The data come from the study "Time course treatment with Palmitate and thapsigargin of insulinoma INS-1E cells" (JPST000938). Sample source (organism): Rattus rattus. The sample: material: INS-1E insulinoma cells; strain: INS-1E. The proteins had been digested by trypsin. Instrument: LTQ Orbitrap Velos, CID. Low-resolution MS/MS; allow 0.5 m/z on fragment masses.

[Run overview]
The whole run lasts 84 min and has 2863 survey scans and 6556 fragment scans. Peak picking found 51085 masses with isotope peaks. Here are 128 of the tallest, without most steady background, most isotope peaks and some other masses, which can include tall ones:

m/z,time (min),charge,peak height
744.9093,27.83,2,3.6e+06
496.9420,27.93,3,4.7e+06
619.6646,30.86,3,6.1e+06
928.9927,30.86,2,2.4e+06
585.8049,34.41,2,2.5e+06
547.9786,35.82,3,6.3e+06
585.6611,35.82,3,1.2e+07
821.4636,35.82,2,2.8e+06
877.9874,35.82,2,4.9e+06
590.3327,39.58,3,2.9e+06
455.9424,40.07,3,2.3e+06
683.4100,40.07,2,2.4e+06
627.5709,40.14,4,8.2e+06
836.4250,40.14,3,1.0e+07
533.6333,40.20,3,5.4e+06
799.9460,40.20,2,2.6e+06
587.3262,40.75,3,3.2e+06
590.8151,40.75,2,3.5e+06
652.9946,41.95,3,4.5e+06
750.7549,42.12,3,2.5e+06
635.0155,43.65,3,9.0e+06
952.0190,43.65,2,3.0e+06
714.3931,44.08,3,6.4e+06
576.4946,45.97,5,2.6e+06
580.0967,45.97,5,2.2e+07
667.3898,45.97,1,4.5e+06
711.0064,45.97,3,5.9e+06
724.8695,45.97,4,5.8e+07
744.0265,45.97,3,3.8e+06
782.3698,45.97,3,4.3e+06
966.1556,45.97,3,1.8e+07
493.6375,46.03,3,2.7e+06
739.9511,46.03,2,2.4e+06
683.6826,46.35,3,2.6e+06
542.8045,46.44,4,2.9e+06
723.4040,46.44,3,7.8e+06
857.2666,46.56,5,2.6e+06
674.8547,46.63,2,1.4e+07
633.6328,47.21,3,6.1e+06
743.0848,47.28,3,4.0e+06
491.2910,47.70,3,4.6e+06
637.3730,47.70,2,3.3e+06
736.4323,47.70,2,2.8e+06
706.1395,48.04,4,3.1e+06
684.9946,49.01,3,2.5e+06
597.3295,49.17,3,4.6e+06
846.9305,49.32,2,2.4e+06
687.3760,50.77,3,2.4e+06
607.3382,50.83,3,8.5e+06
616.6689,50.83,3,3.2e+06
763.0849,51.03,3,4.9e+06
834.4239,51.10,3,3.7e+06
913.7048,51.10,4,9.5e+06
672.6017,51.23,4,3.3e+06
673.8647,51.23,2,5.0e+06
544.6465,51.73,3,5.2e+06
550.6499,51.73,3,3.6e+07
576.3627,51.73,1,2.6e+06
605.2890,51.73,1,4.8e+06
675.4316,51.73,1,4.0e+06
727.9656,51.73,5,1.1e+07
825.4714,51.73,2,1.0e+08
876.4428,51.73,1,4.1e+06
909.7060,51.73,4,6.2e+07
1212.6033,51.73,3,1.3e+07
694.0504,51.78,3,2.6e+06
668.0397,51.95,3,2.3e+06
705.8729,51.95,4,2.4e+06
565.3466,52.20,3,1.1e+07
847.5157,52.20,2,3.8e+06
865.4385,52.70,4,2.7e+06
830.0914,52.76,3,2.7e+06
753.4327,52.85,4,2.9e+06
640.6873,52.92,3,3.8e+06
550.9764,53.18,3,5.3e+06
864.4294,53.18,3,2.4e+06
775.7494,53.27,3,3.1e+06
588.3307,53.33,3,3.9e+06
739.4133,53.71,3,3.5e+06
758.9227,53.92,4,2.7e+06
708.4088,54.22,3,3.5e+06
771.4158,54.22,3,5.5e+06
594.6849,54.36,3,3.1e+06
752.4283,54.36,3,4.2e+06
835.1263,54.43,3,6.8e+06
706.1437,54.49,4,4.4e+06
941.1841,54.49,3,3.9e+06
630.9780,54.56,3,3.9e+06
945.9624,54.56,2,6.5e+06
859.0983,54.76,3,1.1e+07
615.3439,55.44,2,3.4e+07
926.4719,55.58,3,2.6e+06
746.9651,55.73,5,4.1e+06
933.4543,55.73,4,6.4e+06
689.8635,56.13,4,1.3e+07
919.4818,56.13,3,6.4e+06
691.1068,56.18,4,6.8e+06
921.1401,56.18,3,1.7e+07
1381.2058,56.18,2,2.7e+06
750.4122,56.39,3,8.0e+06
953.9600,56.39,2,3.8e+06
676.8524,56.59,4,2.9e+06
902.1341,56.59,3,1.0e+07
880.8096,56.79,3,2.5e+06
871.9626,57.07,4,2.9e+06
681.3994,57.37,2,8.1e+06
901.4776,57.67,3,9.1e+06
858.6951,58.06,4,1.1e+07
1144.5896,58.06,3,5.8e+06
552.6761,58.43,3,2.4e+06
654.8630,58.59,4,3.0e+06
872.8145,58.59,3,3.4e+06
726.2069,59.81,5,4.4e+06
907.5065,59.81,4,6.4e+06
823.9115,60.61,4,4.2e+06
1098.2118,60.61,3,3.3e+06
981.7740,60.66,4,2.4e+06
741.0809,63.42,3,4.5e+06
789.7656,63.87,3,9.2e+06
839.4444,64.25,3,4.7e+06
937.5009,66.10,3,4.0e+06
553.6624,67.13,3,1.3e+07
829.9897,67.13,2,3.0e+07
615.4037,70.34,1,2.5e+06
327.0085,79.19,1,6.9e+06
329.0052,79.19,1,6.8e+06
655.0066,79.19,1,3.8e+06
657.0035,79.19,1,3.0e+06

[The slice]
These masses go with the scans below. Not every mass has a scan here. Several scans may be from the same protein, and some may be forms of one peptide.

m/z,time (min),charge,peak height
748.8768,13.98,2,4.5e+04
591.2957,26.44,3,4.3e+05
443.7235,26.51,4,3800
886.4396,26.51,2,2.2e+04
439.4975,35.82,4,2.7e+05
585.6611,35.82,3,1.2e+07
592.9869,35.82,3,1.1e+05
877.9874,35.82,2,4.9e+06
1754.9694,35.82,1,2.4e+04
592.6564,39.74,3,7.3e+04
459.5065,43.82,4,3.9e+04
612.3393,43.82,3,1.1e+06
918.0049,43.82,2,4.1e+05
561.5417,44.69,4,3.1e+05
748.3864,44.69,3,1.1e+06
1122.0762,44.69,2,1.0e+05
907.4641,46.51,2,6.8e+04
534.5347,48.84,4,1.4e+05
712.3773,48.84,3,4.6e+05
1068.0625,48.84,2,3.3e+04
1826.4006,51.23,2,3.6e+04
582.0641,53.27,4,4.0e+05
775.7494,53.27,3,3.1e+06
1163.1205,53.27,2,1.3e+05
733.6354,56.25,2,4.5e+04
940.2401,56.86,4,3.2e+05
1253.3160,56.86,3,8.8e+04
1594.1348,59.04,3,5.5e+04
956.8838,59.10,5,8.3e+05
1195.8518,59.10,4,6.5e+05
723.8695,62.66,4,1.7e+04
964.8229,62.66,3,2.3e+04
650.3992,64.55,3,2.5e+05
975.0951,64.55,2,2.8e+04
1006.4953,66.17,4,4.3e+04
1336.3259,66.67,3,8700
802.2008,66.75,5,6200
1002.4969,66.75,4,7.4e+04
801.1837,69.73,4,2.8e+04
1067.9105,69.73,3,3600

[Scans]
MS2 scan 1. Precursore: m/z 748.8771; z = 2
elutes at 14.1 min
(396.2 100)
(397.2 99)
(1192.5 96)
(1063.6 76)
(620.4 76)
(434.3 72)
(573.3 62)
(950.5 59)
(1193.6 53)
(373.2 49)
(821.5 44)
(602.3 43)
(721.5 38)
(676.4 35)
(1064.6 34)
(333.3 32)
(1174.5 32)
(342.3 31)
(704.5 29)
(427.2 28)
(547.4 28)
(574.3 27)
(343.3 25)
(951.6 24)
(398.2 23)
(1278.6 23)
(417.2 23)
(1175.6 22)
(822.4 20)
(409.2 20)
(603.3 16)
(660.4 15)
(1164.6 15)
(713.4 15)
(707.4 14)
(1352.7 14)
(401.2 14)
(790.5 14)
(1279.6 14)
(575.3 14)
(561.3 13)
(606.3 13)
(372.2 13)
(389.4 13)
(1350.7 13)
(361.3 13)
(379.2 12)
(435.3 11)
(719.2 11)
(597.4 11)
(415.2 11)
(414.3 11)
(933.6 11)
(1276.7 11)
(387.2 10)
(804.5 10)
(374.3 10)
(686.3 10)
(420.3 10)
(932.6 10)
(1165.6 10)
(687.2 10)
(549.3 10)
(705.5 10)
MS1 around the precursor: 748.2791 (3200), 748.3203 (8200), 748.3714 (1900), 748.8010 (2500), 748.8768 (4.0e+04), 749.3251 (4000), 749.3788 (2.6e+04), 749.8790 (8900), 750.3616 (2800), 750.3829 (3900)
Candidate: [iTRAQ8plex]-EIENTGSESAR, secure
Labelled peaks:
y3: 333.3
b1: 434.3
b1+i: 435.3
b2: 547.4
y5: 549.3
y6: 606.3
b3: 676.4
y7: 707.4
b4: 790.5
y8: 821.5
y8+i: 822.4
y9: 950.5
y9+i: 951.6
y10: 1063.6
y10+i: 1064.6
b8: 1164.6
b8+i: 1165.6

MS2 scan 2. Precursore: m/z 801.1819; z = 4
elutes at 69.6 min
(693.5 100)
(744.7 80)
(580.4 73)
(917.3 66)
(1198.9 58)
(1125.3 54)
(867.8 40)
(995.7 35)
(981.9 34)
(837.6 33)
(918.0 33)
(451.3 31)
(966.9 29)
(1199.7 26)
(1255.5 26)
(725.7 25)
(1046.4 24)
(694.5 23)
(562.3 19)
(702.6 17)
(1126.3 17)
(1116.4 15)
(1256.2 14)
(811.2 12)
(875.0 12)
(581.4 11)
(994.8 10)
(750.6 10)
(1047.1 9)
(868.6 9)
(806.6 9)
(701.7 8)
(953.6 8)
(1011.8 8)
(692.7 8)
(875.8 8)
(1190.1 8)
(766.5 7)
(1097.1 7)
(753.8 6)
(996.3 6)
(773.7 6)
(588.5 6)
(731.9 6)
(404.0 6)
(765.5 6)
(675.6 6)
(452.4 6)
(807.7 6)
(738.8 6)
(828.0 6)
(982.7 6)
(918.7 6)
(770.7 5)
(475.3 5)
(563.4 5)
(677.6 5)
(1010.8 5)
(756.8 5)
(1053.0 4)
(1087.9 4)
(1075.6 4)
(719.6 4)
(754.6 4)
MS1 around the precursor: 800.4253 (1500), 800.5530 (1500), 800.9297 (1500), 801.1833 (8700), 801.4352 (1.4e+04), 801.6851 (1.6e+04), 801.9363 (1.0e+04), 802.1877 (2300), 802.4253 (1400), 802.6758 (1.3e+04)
Candidate: [iTRAQ8plex]-SYPVEVFHLEDIVEETGFILEK[iTRAQ8plex], secure
Labelled peaks:
y4^2: 404.0
y1: 451.3
y1+i: 452.4
y2-18: 562.3
y2: 580.4
y2+i: 581.4
y3: 693.5
y3+i: 694.5
y4: 806.6
b11^2: 811.2
b12^2: 867.8
b13^2: 917.3
y5: 953.6
b14^2: 981.9
y6: 1010.8
b15^2: 1046.4
b17-18^2: 1116.4
b17^2: 1125.3
b18^2: 1198.9
b19^2: 1255.5

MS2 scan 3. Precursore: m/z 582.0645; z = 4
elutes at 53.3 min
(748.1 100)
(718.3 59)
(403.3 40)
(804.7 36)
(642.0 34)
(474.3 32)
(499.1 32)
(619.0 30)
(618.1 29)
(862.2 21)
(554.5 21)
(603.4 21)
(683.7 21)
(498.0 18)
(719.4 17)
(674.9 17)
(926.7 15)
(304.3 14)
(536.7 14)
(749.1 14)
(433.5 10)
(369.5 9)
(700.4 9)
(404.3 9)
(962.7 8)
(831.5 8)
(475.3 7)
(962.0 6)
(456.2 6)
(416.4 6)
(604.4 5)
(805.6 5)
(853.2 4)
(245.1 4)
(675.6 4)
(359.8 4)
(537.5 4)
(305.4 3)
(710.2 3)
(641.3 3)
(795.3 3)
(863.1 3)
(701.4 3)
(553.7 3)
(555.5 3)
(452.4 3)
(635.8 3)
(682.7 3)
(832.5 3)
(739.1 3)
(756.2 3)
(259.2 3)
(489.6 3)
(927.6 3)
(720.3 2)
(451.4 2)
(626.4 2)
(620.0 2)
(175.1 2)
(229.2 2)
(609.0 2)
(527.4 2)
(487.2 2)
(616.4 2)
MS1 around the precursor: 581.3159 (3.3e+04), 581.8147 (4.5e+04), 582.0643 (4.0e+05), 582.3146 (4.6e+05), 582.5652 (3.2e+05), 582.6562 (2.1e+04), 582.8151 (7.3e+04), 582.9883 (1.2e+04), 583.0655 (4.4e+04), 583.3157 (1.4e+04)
Candidate: [iTRAQ8plex]-K[iTRAQ8plex]QELEEELDEAVER, secure
Labelled peaks:
y1: 175.1
y2: 304.3
b1^2: 369.5
y3: 403.3
y3+i: 404.3
y7^2: 416.4
b2^2: 433.5
y4: 474.3
y4+i: 475.3
b3^2: 498.0
b4^2: 554.5
y5: 603.4
y5+i: 604.4
b5^2: 619.0
b6^2: 683.7
y6-18: 700.4
y6: 718.3
y6+i: 719.4
b7^2: 748.1
b8^2: 804.7
y7: 831.5
y7+i: 832.5
b9^2: 862.2
b10^2: 926.7

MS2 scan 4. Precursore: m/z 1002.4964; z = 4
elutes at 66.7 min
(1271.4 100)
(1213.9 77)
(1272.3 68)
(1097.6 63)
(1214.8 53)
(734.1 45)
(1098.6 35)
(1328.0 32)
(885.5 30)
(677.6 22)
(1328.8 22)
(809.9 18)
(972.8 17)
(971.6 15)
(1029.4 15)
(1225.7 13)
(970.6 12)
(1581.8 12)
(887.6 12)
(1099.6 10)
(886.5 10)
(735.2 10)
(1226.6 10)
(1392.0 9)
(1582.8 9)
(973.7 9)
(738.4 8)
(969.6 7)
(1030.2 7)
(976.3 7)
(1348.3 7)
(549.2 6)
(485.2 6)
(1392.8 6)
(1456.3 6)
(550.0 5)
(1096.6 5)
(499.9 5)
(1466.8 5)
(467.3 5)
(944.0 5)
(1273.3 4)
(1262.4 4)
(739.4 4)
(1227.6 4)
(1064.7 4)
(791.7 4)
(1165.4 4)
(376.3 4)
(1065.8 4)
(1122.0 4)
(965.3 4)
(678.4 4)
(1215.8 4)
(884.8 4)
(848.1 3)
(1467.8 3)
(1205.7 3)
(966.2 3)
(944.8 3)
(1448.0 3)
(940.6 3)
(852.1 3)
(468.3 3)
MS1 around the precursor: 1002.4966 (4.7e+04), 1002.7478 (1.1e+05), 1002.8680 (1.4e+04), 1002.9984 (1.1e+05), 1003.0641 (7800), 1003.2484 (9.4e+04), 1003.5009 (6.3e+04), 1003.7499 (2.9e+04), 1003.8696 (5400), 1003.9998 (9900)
Candidate: [iTRAQ8plex]-AC[Carbamidomethyl]SDFLVQQLDPSNAIGIANFAEQIGC[Carbamidomethyl]TELHQR, secure
Labelled peaks:
b1: 376.3
b9^2: 677.6
b10^2: 734.1
b4: 738.4
b4+i: 739.4
y22^3: 809.9
y14^2: 852.1
b5: 885.5
b5+i: 886.5
y15^2: 887.6
y16^2: 944.0
a6: 970.6
y17^2: 972.8
y18^2: 1029.4
y19^2: 1064.7
y9-17: 1096.6
b7: 1097.6
b7+i: 1098.6
y21^2: 1165.4
y22^2: 1213.9
b8: 1225.7
b8+i: 1226.6
y23^2: 1271.4
y24^2: 1328.0
y25^2: 1392.0
b24^2: 1448.0
b10: 1466.8
b10+i: 1467.8
b11: 1581.8
b11+i: 1582.8

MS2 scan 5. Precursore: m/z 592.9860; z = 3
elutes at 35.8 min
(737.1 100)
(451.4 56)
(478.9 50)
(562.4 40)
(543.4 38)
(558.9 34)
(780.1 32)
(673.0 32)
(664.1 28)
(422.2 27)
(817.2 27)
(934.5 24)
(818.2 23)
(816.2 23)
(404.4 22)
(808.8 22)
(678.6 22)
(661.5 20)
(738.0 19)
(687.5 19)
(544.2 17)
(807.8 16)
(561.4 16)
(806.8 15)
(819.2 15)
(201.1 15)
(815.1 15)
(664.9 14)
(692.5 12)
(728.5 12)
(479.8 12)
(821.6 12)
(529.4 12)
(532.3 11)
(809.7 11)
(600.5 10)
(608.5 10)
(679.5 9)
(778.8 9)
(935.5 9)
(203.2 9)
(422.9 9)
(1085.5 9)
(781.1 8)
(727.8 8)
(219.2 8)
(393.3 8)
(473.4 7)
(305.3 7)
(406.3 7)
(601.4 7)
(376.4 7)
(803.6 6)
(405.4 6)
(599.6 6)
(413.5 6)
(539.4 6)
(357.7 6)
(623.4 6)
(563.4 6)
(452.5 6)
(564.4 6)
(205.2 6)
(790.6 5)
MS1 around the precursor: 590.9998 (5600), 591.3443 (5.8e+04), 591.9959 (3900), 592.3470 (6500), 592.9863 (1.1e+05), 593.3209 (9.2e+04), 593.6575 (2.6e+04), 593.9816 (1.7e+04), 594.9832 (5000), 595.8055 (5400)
Candidate: [iTRAQ8plex]-VQESADELQK[iTRAQ8plex], carrying a sodium ion in place of a proton (+21.982 Da) at an undetermined site, probable
Labelled peaks:
a1: 376.4
b1: 404.4
b1+i: 405.4
y1: 451.4
y1+i: 452.5
b6^2: 478.9
b2: 532.3
b7^2: 543.4
y7^2: 558.9
y2-18: 561.4
y2-17: 562.4
y2-17+i: 563.4
y8^2: 623.4
b3: 661.5
b9^2: 664.1
y9^2: 687.5
y3: 692.5
y4-18: 803.6
y4: 821.6
b7: 1085.5

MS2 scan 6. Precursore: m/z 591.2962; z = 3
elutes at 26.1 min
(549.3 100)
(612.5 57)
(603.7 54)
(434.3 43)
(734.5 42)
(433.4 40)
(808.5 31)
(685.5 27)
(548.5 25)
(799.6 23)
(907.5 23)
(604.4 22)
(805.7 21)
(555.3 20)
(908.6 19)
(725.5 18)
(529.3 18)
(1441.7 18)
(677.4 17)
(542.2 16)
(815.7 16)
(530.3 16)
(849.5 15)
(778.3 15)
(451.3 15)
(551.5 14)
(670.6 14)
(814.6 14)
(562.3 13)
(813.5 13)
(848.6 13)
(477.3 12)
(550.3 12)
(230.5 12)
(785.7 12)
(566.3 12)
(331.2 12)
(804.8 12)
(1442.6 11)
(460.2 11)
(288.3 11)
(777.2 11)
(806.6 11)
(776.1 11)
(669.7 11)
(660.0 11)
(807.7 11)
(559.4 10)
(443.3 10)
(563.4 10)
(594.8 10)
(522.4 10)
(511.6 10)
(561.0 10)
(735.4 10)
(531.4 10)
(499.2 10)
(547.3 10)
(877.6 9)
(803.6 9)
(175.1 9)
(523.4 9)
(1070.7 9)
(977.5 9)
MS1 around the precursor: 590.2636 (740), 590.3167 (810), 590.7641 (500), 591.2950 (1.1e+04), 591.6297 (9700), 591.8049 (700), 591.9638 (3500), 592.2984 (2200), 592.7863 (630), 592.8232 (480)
Candidate: [iTRAQ8plex]-EDQTEYLEERR, secure
Labelled peaks:
y1: 175.1
y2: 331.2
y6^2: 433.4
b1: 434.3
y3: 460.2
y8^2: 548.5
b2: 549.3
b2+i: 550.3
y9^2: 612.5
b3: 677.4
b4: 778.3
b10^2: 799.6
b5: 907.5
y7-17: 977.5
b9: 1441.7
b9+i: 1442.6

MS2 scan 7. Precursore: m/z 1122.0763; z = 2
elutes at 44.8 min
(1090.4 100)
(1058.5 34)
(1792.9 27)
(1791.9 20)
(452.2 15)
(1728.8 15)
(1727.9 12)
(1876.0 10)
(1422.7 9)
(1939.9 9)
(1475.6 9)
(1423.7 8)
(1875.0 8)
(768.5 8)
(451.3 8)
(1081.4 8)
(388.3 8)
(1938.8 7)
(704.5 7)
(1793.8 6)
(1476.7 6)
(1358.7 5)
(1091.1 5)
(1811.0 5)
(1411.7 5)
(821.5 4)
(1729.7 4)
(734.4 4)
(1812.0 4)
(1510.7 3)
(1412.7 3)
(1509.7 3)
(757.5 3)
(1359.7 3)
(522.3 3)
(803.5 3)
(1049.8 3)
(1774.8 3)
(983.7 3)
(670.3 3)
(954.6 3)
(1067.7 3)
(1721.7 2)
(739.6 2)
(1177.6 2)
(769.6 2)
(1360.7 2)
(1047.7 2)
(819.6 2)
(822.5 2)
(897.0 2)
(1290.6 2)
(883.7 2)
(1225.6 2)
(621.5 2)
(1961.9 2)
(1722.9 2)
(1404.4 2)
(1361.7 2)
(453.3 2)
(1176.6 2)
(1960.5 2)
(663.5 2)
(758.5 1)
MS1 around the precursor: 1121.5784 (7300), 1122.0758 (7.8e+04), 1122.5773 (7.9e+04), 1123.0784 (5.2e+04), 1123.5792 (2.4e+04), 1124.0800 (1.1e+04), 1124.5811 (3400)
Candidate: [iTRAQ8plex]-M[Oxidation]PNASPEELADM[Oxidation]VAK[iTRAQ8plex], secure
Labelled peaks:
y1: 451.3
b1: 452.2
b1+i: 453.3
y2: 522.3
y3: 621.5
b4: 734.4
y4: 768.5
y4+i: 769.6
b5-18: 803.5
b5: 821.5
b5+i: 822.5
y6: 954.6
y7: 1067.7
b8: 1176.6
y10: 1422.7
y10+i: 1423.7
b11: 1475.6
b11+i: 1476.7
y11: 1509.7
y11+i: 1510.7
b13: 1721.7
b13+i: 1722.9
y14: 1791.9
b14: 1792.9
b14+i: 1793.8

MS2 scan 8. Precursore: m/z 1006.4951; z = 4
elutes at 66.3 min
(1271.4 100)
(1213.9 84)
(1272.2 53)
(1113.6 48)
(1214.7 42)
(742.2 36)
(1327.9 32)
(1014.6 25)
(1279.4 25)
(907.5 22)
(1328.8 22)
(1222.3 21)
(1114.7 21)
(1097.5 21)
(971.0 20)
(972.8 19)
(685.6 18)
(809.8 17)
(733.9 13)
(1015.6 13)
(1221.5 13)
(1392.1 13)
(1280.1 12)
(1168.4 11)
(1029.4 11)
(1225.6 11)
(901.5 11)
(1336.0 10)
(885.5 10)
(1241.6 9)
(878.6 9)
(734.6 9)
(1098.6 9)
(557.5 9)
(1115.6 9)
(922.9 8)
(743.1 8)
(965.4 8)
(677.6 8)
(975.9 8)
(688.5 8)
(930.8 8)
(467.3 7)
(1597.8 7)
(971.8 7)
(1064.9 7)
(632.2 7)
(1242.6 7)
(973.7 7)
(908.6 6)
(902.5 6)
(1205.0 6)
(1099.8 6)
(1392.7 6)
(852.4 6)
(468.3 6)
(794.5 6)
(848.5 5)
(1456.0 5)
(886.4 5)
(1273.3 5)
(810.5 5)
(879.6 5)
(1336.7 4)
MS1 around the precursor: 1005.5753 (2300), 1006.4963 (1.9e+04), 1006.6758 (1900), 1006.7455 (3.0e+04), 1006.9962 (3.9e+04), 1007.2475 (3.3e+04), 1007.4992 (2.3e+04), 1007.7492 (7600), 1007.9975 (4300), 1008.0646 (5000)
Candidate: unknown

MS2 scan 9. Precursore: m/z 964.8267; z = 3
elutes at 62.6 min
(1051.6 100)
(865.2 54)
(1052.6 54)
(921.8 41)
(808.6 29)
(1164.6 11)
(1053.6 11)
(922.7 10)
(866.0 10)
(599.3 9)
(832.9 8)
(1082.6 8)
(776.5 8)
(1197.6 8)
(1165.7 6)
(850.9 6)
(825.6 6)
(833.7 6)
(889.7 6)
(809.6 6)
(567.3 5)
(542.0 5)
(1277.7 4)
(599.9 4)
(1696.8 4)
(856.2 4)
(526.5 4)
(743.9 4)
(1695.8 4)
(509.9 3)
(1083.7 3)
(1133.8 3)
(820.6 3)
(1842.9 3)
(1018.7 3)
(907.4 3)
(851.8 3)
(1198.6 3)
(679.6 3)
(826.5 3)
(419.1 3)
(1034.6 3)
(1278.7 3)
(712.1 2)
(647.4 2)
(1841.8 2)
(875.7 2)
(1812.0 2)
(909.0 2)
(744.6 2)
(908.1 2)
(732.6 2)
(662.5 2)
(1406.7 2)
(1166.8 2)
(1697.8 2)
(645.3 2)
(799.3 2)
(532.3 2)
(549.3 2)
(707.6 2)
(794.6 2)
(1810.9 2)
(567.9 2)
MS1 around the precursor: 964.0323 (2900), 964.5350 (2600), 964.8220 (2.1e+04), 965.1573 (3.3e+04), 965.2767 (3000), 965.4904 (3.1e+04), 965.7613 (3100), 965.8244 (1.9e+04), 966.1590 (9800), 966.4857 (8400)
Candidate: [iTRAQ8plex]-RVFIM[Oxidation]DN[Deamidated]C[Carbamidomethyl]EELIPEYLNFIR, secure
Labelled peaks:
y8^2: 526.5
b6^2: 542.0
y4: 549.3
b7^2: 599.3
y5: 662.5
b9^2: 743.9
b10^2: 808.6
b4: 820.6
y6: 825.6
y6+i: 826.5
b11^2: 865.2
b12^2: 921.8
y8: 1051.6
y8+i: 1052.6
b6: 1082.6
b6+i: 1083.7
y9: 1164.6
y9+i: 1165.7
b7: 1197.6
b7+i: 1198.6
y10: 1277.7
y10+i: 1278.7
y11: 1406.7
y13: 1695.8
y13+i: 1696.8
y14: 1810.9
y14+i: 1812.0
b12: 1841.8

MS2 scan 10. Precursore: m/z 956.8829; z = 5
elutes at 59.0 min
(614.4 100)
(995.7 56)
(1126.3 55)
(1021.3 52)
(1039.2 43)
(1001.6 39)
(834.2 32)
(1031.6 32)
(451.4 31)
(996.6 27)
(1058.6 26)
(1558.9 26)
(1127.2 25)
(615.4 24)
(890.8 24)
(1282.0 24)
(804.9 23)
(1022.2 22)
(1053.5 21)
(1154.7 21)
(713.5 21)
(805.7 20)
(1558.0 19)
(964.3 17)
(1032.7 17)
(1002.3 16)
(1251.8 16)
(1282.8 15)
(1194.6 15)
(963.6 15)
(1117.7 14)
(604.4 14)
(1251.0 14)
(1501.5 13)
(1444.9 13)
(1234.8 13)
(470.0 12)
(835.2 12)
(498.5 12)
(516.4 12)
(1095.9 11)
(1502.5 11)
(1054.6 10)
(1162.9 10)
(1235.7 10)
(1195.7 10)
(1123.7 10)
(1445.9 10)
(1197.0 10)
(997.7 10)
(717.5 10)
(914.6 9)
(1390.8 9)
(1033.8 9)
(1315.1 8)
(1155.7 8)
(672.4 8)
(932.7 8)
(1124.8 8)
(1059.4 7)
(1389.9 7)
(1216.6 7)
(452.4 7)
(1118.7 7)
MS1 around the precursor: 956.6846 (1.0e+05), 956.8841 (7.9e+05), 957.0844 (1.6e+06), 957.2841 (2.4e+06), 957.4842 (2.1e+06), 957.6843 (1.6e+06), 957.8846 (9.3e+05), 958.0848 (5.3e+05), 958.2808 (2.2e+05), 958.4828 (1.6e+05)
Candidate: [iTRAQ8plex]-IADISQVYTQNAEM[Oxidation]RPLGC[Carbamidomethyl]C[Carbamidomethyl]M[Oxidation]ILIGIDEEQGPQVYK[iTRAQ8plex], secure
Labelled peaks:
y1: 451.4
y1+i: 452.4
y5^2: 470.0
y6^2: 498.5
b3: 604.4
y2: 614.4
y2+i: 615.4
y3: 713.5
b4: 717.5
y12^2: 834.2
b6-18: 914.6
b6: 932.7
y6: 995.7
y6+i: 996.6
b15^2: 1021.3
b7: 1031.6
b7+i: 1032.7
y24^3: 1058.6
y7: 1123.7
y7+i: 1124.8
b17^2: 1126.3
b18^2: 1154.7
y27^3: 1162.9
b8: 1194.6
b8+i: 1195.7
b19^2: 1234.8
y29^3: 1251.0
b22^2: 1444.9
b23^2: 1501.5
b24^2: 1558.0

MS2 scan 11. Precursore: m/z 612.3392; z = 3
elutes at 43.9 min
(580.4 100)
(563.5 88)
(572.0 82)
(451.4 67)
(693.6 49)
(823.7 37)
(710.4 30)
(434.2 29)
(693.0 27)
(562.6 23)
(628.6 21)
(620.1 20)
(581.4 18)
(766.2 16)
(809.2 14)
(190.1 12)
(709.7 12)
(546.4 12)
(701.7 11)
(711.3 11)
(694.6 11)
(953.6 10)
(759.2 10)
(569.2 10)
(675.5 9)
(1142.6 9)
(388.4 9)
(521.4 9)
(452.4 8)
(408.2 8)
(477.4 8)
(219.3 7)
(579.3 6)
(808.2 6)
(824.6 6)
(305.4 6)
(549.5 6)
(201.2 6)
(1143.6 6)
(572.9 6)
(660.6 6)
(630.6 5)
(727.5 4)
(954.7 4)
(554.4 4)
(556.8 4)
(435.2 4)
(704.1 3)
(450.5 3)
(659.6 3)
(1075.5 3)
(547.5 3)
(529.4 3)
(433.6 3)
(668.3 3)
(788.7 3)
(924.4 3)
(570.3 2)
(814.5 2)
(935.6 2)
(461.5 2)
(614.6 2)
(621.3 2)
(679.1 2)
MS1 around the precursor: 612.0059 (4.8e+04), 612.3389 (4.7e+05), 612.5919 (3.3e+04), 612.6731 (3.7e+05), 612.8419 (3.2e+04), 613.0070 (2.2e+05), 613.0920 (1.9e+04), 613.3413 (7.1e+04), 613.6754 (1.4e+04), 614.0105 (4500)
Candidate: [Acetyl]-M[Oxidation]EDYIK[iTRAQ8plex]IEK[iTRAQ8plex], secure
Labelled peaks:
b1: 190.1
b3: 434.2
b3+i: 435.2
y1: 451.4
y1+i: 452.4
y4^2: 563.5
b6^2: 572.0
b4-18: 579.3
y2: 580.4
y2+i: 581.4
b7^2: 628.6
y3-18: 675.5
b8^2: 693.0
y3: 693.6
y3+i: 694.6
y6^2: 701.7
b5: 710.4
b5+i: 711.3
y7^2: 759.2
y8^2: 823.7
b6: 1142.6
b6+i: 1143.6

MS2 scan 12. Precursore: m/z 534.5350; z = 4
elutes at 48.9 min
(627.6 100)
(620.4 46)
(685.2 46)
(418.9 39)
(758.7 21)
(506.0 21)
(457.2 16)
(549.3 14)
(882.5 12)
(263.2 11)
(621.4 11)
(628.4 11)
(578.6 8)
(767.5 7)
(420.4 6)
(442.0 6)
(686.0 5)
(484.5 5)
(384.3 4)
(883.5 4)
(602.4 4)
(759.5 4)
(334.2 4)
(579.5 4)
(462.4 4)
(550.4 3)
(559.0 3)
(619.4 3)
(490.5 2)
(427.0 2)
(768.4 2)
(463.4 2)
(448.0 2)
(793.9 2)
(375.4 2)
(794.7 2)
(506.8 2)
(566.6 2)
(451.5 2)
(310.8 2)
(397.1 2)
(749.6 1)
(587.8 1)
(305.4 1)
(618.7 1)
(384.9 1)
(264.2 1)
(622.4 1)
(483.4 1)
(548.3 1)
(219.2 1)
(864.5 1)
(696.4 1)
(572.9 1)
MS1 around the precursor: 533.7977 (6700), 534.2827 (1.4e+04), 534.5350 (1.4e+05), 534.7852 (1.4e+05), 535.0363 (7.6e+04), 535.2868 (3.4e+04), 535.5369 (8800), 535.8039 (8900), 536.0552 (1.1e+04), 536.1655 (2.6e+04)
Candidate: [iTRAQ8plex]-DEAFDPFDK[iTRAQ8plex]SSLR, secure
Labelled peaks:
y8^3: 418.9
b1: 420.4
y5^2: 448.0
y9^3: 457.2
y4: 462.4
b6^2: 490.5
b2: 549.3
b2+i: 550.4
b3-18: 602.4
b3: 620.4
y8^2: 627.6
y9^2: 685.2
y10^2: 758.7
b4: 767.5
b4+i: 768.4
b5: 882.5
b5+i: 883.5

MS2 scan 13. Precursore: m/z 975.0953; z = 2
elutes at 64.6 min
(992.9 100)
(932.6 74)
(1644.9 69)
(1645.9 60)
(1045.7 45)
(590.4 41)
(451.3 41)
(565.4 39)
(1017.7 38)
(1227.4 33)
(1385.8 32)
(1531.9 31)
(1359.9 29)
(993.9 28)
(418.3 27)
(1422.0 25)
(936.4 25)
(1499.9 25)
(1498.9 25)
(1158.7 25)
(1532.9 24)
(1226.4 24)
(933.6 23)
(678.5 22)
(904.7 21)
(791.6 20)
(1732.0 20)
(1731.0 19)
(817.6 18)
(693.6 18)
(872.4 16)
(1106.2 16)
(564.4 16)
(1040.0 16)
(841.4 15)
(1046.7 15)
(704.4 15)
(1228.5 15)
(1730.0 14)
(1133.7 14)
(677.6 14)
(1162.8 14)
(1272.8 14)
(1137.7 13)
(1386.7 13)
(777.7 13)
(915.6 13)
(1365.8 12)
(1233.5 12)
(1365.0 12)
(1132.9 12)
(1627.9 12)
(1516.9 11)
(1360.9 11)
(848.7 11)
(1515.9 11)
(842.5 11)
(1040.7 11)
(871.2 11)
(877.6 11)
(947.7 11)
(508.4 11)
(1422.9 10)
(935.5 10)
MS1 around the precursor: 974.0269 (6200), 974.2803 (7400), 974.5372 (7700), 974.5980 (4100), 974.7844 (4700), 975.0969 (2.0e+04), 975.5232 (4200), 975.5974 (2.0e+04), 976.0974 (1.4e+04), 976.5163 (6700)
Candidate: [iTRAQ8plex]-IGDNLDILNLLK[iTRAQ8plex], secure
Labelled peaks:
b1: 418.3
y1: 451.3
y2: 564.4
b3: 590.4
y3: 677.6
b4: 704.4
y4: 791.6
b5: 817.6
y5: 904.7
b6-17: 915.6
b6: 932.6
b6+i: 933.6
y6: 1017.7
b7: 1045.7
b7+i: 1046.7
b8: 1158.7
b9: 1272.8
y9: 1359.9
y9+i: 1360.9
b10: 1385.8
b10+i: 1386.7
b11: 1498.9
b11+i: 1499.9
y11: 1531.9
y11+i: 1532.9

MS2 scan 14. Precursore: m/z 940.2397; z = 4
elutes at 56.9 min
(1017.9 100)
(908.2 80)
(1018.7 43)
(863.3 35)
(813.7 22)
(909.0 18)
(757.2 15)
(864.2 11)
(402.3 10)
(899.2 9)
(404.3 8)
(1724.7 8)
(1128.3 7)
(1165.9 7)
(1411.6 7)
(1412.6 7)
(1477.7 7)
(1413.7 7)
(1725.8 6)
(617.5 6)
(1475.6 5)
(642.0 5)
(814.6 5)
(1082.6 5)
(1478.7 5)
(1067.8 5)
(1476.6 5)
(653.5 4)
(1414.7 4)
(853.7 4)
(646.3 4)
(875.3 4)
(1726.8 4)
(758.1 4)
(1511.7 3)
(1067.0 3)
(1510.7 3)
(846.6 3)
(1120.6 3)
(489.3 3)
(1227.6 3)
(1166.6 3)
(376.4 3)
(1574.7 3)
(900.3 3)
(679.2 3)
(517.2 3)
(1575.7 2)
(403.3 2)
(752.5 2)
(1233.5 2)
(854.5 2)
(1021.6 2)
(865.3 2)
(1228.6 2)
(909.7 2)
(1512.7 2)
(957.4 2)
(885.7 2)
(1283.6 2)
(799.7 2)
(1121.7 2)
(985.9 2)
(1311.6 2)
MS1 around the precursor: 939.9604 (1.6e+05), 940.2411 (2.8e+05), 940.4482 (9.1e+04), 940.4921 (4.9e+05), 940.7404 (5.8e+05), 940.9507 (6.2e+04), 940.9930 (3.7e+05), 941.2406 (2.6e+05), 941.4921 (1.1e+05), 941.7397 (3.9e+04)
Candidate: [iTRAQ8plex]-AIQPDAGYYNDLVPPIGM[Oxidation]LNNPM[Oxidation]NAVTTK[iTRAQ8plex], probable
Labelled peaks:
b1: 376.4
b2: 489.3
b3: 617.5
y3: 653.5
y4: 752.5
b11^2: 757.2
b12^2: 813.7
b13^2: 863.3
b7: 957.4
y16^2: 1017.9
y17^2: 1067.0
b8: 1120.6
b8+i: 1121.7
b9: 1283.6
b13: 1724.7
b13+i: 1725.8

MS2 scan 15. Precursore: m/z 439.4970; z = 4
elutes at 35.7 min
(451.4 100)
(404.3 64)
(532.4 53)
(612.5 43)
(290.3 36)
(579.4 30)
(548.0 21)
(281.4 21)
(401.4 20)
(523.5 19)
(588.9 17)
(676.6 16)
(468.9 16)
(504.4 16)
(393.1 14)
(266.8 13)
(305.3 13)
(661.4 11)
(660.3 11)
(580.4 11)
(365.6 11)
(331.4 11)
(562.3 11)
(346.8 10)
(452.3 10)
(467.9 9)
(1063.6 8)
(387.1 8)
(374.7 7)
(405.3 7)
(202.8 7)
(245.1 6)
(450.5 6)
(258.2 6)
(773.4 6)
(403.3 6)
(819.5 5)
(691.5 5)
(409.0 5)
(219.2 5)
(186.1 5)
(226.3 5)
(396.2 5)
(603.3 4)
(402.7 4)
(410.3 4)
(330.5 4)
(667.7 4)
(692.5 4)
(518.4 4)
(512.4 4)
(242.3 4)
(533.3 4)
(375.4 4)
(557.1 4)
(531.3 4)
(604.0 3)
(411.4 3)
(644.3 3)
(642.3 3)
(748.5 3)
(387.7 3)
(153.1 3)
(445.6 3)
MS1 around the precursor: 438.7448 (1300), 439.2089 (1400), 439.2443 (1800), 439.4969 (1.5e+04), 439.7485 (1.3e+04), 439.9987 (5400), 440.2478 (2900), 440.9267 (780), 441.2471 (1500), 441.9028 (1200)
Against scan 5, the neutral mass is about 21.98 Da lighter. Shared peaks include that scan's b1, b3 and y1. Shifted by that mass, divided by the ion's charge: that scan's b6^2 to 467.9, b7 to 1063.6, y7^2 to 548.0, y8^2 to 612.5, y9^2 to 676.6.
Candidate: [iTRAQ8plex]-VQESADELQK[iTRAQ8plex], secure
Labelled peaks:
y1^2: 226.3
b2^2: 266.8
y2^2: 290.3
b3^2: 331.4
y3^2: 346.8
b5-18^2: 401.4
b1: 404.3
b1+i: 405.3
b5^2: 410.3
y1: 451.4
y1+i: 452.3
b6^2: 467.9
y5^2: 468.9
a2 or y6^2: 504.4
b7-18^2: 523.5
b2 or b7^2: 532.4
y7^2: 548.0
y2-17: 562.3
y2: 579.4
y2+i: 580.4
b8^2: 588.9
y8^2: 612.5
b3: 661.4
y9^2: 676.6
b4: 748.5
b5: 819.5
b7: 1063.6

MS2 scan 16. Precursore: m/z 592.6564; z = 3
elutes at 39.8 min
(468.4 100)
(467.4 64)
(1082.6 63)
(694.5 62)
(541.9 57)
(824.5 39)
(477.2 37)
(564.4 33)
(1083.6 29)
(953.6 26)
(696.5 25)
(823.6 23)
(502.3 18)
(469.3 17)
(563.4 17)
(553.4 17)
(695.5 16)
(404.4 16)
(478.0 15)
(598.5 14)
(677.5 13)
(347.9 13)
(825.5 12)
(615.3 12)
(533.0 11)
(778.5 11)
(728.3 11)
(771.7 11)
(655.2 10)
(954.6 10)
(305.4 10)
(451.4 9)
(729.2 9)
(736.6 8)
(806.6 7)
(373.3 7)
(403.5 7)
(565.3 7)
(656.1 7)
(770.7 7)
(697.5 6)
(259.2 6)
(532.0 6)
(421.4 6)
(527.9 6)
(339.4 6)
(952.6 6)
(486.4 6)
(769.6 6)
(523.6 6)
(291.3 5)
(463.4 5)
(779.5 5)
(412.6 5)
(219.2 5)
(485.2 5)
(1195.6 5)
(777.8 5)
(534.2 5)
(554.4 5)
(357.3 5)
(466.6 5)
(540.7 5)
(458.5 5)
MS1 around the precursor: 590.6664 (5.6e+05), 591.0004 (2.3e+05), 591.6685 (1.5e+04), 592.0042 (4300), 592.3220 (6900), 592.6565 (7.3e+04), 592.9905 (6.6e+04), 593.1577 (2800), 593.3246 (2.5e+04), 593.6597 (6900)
Candidate: [iTRAQ8plex]-EEMM[Oxidation]RTLNK[iTRAQ8plex], favoured; [iTRAQ8plex]-EEM[Oxidation]MRTLNK[iTRAQ8plex], outside chance
Positional isomers that this scan does not fully resolve.
Labelled peaks (top candidate):
b3^2: 347.9
b4^2: 421.4
y1: 451.4
y5^2: 468.4
y6-18^2: 533.0
y6^2: 541.9
b2: 563.4
b3: 694.5
b3+i: 695.5
y6: 1082.6
y6+i: 1083.6

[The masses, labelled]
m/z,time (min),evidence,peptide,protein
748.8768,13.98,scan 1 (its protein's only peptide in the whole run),[iTRAQ8plex]-EIENTGSESAR,Akap13 (rests on one peptide)
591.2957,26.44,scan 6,[iTRAQ8plex]-EDQTEYLEERR,Hsp90aa1 (or a close relative)
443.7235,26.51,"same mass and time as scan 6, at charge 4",[iTRAQ8plex]-EDQTEYLEERR,Hsp90aa1 (or a close relative)
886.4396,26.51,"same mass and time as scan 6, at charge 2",[iTRAQ8plex]-EDQTEYLEERR,Hsp90aa1 (or a close relative)
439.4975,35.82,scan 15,[iTRAQ8plex]-VQESADELQK[iTRAQ8plex],Arf5
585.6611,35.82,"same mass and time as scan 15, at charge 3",[iTRAQ8plex]-VQESADELQK[iTRAQ8plex],Arf5
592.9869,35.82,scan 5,"[iTRAQ8plex]-VQESADELQK[iTRAQ8plex] and a sodium ion in place of a proton (+21.982 Da), position not fixed by the fragments",Arf5
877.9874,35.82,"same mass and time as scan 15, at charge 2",[iTRAQ8plex]-VQESADELQK[iTRAQ8plex],Arf5
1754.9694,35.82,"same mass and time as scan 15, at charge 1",[iTRAQ8plex]-VQESADELQK[iTRAQ8plex],Arf5
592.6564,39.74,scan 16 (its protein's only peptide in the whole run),[iTRAQ8plex]-EEMM[Oxidation]RTLNK[iTRAQ8plex] (uncertain),"Daam2, if the peptide is right (rests on one peptide)"
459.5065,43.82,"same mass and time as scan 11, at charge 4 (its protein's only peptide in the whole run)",[Acetyl]-M[Oxidation]EDYIK[iTRAQ8plex]IEK[iTRAQ8plex],Cdk1 (rests on one peptide)
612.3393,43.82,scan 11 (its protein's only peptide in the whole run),[Acetyl]-M[Oxidation]EDYIK[iTRAQ8plex]IEK[iTRAQ8plex],Cdk1 (rests on one peptide)
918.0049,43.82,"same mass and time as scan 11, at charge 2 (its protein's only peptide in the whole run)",[Acetyl]-M[Oxidation]EDYIK[iTRAQ8plex]IEK[iTRAQ8plex],Cdk1 (rests on one peptide)
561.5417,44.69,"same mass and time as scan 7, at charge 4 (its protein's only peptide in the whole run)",[iTRAQ8plex]-M[Oxidation]PNASPEELADM[Oxidation]VAK[iTRAQ8plex],Gc (rests on one peptide)
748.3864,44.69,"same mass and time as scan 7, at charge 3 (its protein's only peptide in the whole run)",[iTRAQ8plex]-M[Oxidation]PNASPEELADM[Oxidation]VAK[iTRAQ8plex],Gc (rests on one peptide)
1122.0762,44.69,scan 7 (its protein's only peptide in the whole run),[iTRAQ8plex]-M[Oxidation]PNASPEELADM[Oxidation]VAK[iTRAQ8plex],Gc (rests on one peptide)
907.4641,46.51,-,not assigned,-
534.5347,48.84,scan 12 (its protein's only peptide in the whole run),[iTRAQ8plex]-DEAFDPFDK[iTRAQ8plex]SSLR,Plcg1 (rests on one peptide)
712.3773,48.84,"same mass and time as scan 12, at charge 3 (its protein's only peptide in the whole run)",[iTRAQ8plex]-DEAFDPFDK[iTRAQ8plex]SSLR,Plcg1 (rests on one peptide)
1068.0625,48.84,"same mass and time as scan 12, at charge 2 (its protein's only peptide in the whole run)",[iTRAQ8plex]-DEAFDPFDK[iTRAQ8plex]SSLR,Plcg1 (rests on one peptide)
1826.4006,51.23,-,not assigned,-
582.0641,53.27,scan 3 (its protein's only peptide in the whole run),[iTRAQ8plex]-K[iTRAQ8plex]QELEEELDEAVER,Pcsk2 (rests on one peptide)
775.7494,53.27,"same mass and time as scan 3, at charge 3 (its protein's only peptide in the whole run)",[iTRAQ8plex]-K[iTRAQ8plex]QELEEELDEAVER,Pcsk2 (rests on one peptide)
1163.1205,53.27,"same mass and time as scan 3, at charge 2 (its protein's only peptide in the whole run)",[iTRAQ8plex]-K[iTRAQ8plex]QELEEELDEAVER,Pcsk2 (rests on one peptide)
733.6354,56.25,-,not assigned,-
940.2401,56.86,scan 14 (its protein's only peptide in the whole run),[iTRAQ8plex]-AIQPDAGYYNDLVPPIGM[Oxidation]LNNPM[Oxidation]NAVTTK[iTRAQ8plex],Wdr33 (rests on one peptide)
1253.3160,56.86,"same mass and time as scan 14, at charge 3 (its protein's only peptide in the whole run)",[iTRAQ8plex]-AIQPDAGYYNDLVPPIGM[Oxidation]LNNPM[Oxidation]NAVTTK[iTRAQ8plex],Wdr33 (rests on one peptide)
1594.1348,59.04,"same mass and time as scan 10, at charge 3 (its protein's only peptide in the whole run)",[iTRAQ8plex]-IADISQVYTQNAEM[Oxidation]RPLGC[Carbamidomethyl]C[Carbamidomethyl]M[Oxidation]ILIGIDEEQGPQVYK[iTRAQ8plex],Psma6 (rests on one peptide)
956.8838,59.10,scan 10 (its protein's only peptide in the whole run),[iTRAQ8plex]-IADISQVYTQNAEM[Oxidation]RPLGC[Carbamidomethyl]C[Carbamidomethyl]M[Oxidation]ILIGIDEEQGPQVYK[iTRAQ8plex],Psma6 (rests on one peptide)
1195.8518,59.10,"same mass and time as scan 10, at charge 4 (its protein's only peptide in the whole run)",[iTRAQ8plex]-IADISQVYTQNAEM[Oxidation]RPLGC[Carbamidomethyl]C[Carbamidomethyl]M[Oxidation]ILIGIDEEQGPQVYK[iTRAQ8plex],Psma6 (rests on one peptide)
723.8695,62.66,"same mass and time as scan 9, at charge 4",[iTRAQ8plex]-RVFIM[Oxidation]DN[Deamidated]C[Carbamidomethyl]EELIPEYLNFIR,Hsp90aa1
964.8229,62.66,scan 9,[iTRAQ8plex]-RVFIM[Oxidation]DN[Deamidated]C[Carbamidomethyl]EELIPEYLNFIR,Hsp90aa1
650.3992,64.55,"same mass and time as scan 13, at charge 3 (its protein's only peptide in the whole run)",[iTRAQ8plex]-IGDNLDILNLLK[iTRAQ8plex],Uaca (rests on one peptide)
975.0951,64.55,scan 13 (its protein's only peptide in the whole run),[iTRAQ8plex]-IGDNLDILNLLK[iTRAQ8plex],Uaca (rests on one peptide)
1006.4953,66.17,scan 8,not assigned,-
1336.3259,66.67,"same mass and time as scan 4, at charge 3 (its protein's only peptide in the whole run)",[iTRAQ8plex]-AC[Carbamidomethyl]SDFLVQQLDPSNAIGIANFAEQIGC[Carbamidomethyl]TELHQR,Keap1 (rests on one peptide)
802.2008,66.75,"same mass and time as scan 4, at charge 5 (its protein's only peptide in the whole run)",[iTRAQ8plex]-AC[Carbamidomethyl]SDFLVQQLDPSNAIGIANFAEQIGC[Carbamidomethyl]TELHQR,Keap1 (rests on one peptide)
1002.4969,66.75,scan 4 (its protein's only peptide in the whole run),[iTRAQ8plex]-AC[Carbamidomethyl]SDFLVQQLDPSNAIGIANFAEQIGC[Carbamidomethyl]TELHQR,Keap1 (rests on one peptide)
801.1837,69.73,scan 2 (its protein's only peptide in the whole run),[iTRAQ8plex]-SYPVEVFHLEDIVEETGFILEK[iTRAQ8plex],Dhx29 (rests on one peptide)
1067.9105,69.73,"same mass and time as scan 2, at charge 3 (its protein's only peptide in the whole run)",[iTRAQ8plex]-SYPVEVFHLEDIVEETGFILEK[iTRAQ8plex],Dhx29 (rests on one peptide)

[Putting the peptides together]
- Scans 6 and 9: 2 peptides of Heat shock protein HSP 90-alpha (Hsp90aa1, P82995, Rattus norvegicus). These scans cover residues 192-202 and 368-387 of its 733 residues. 1 of the peptides could also come from a close relative.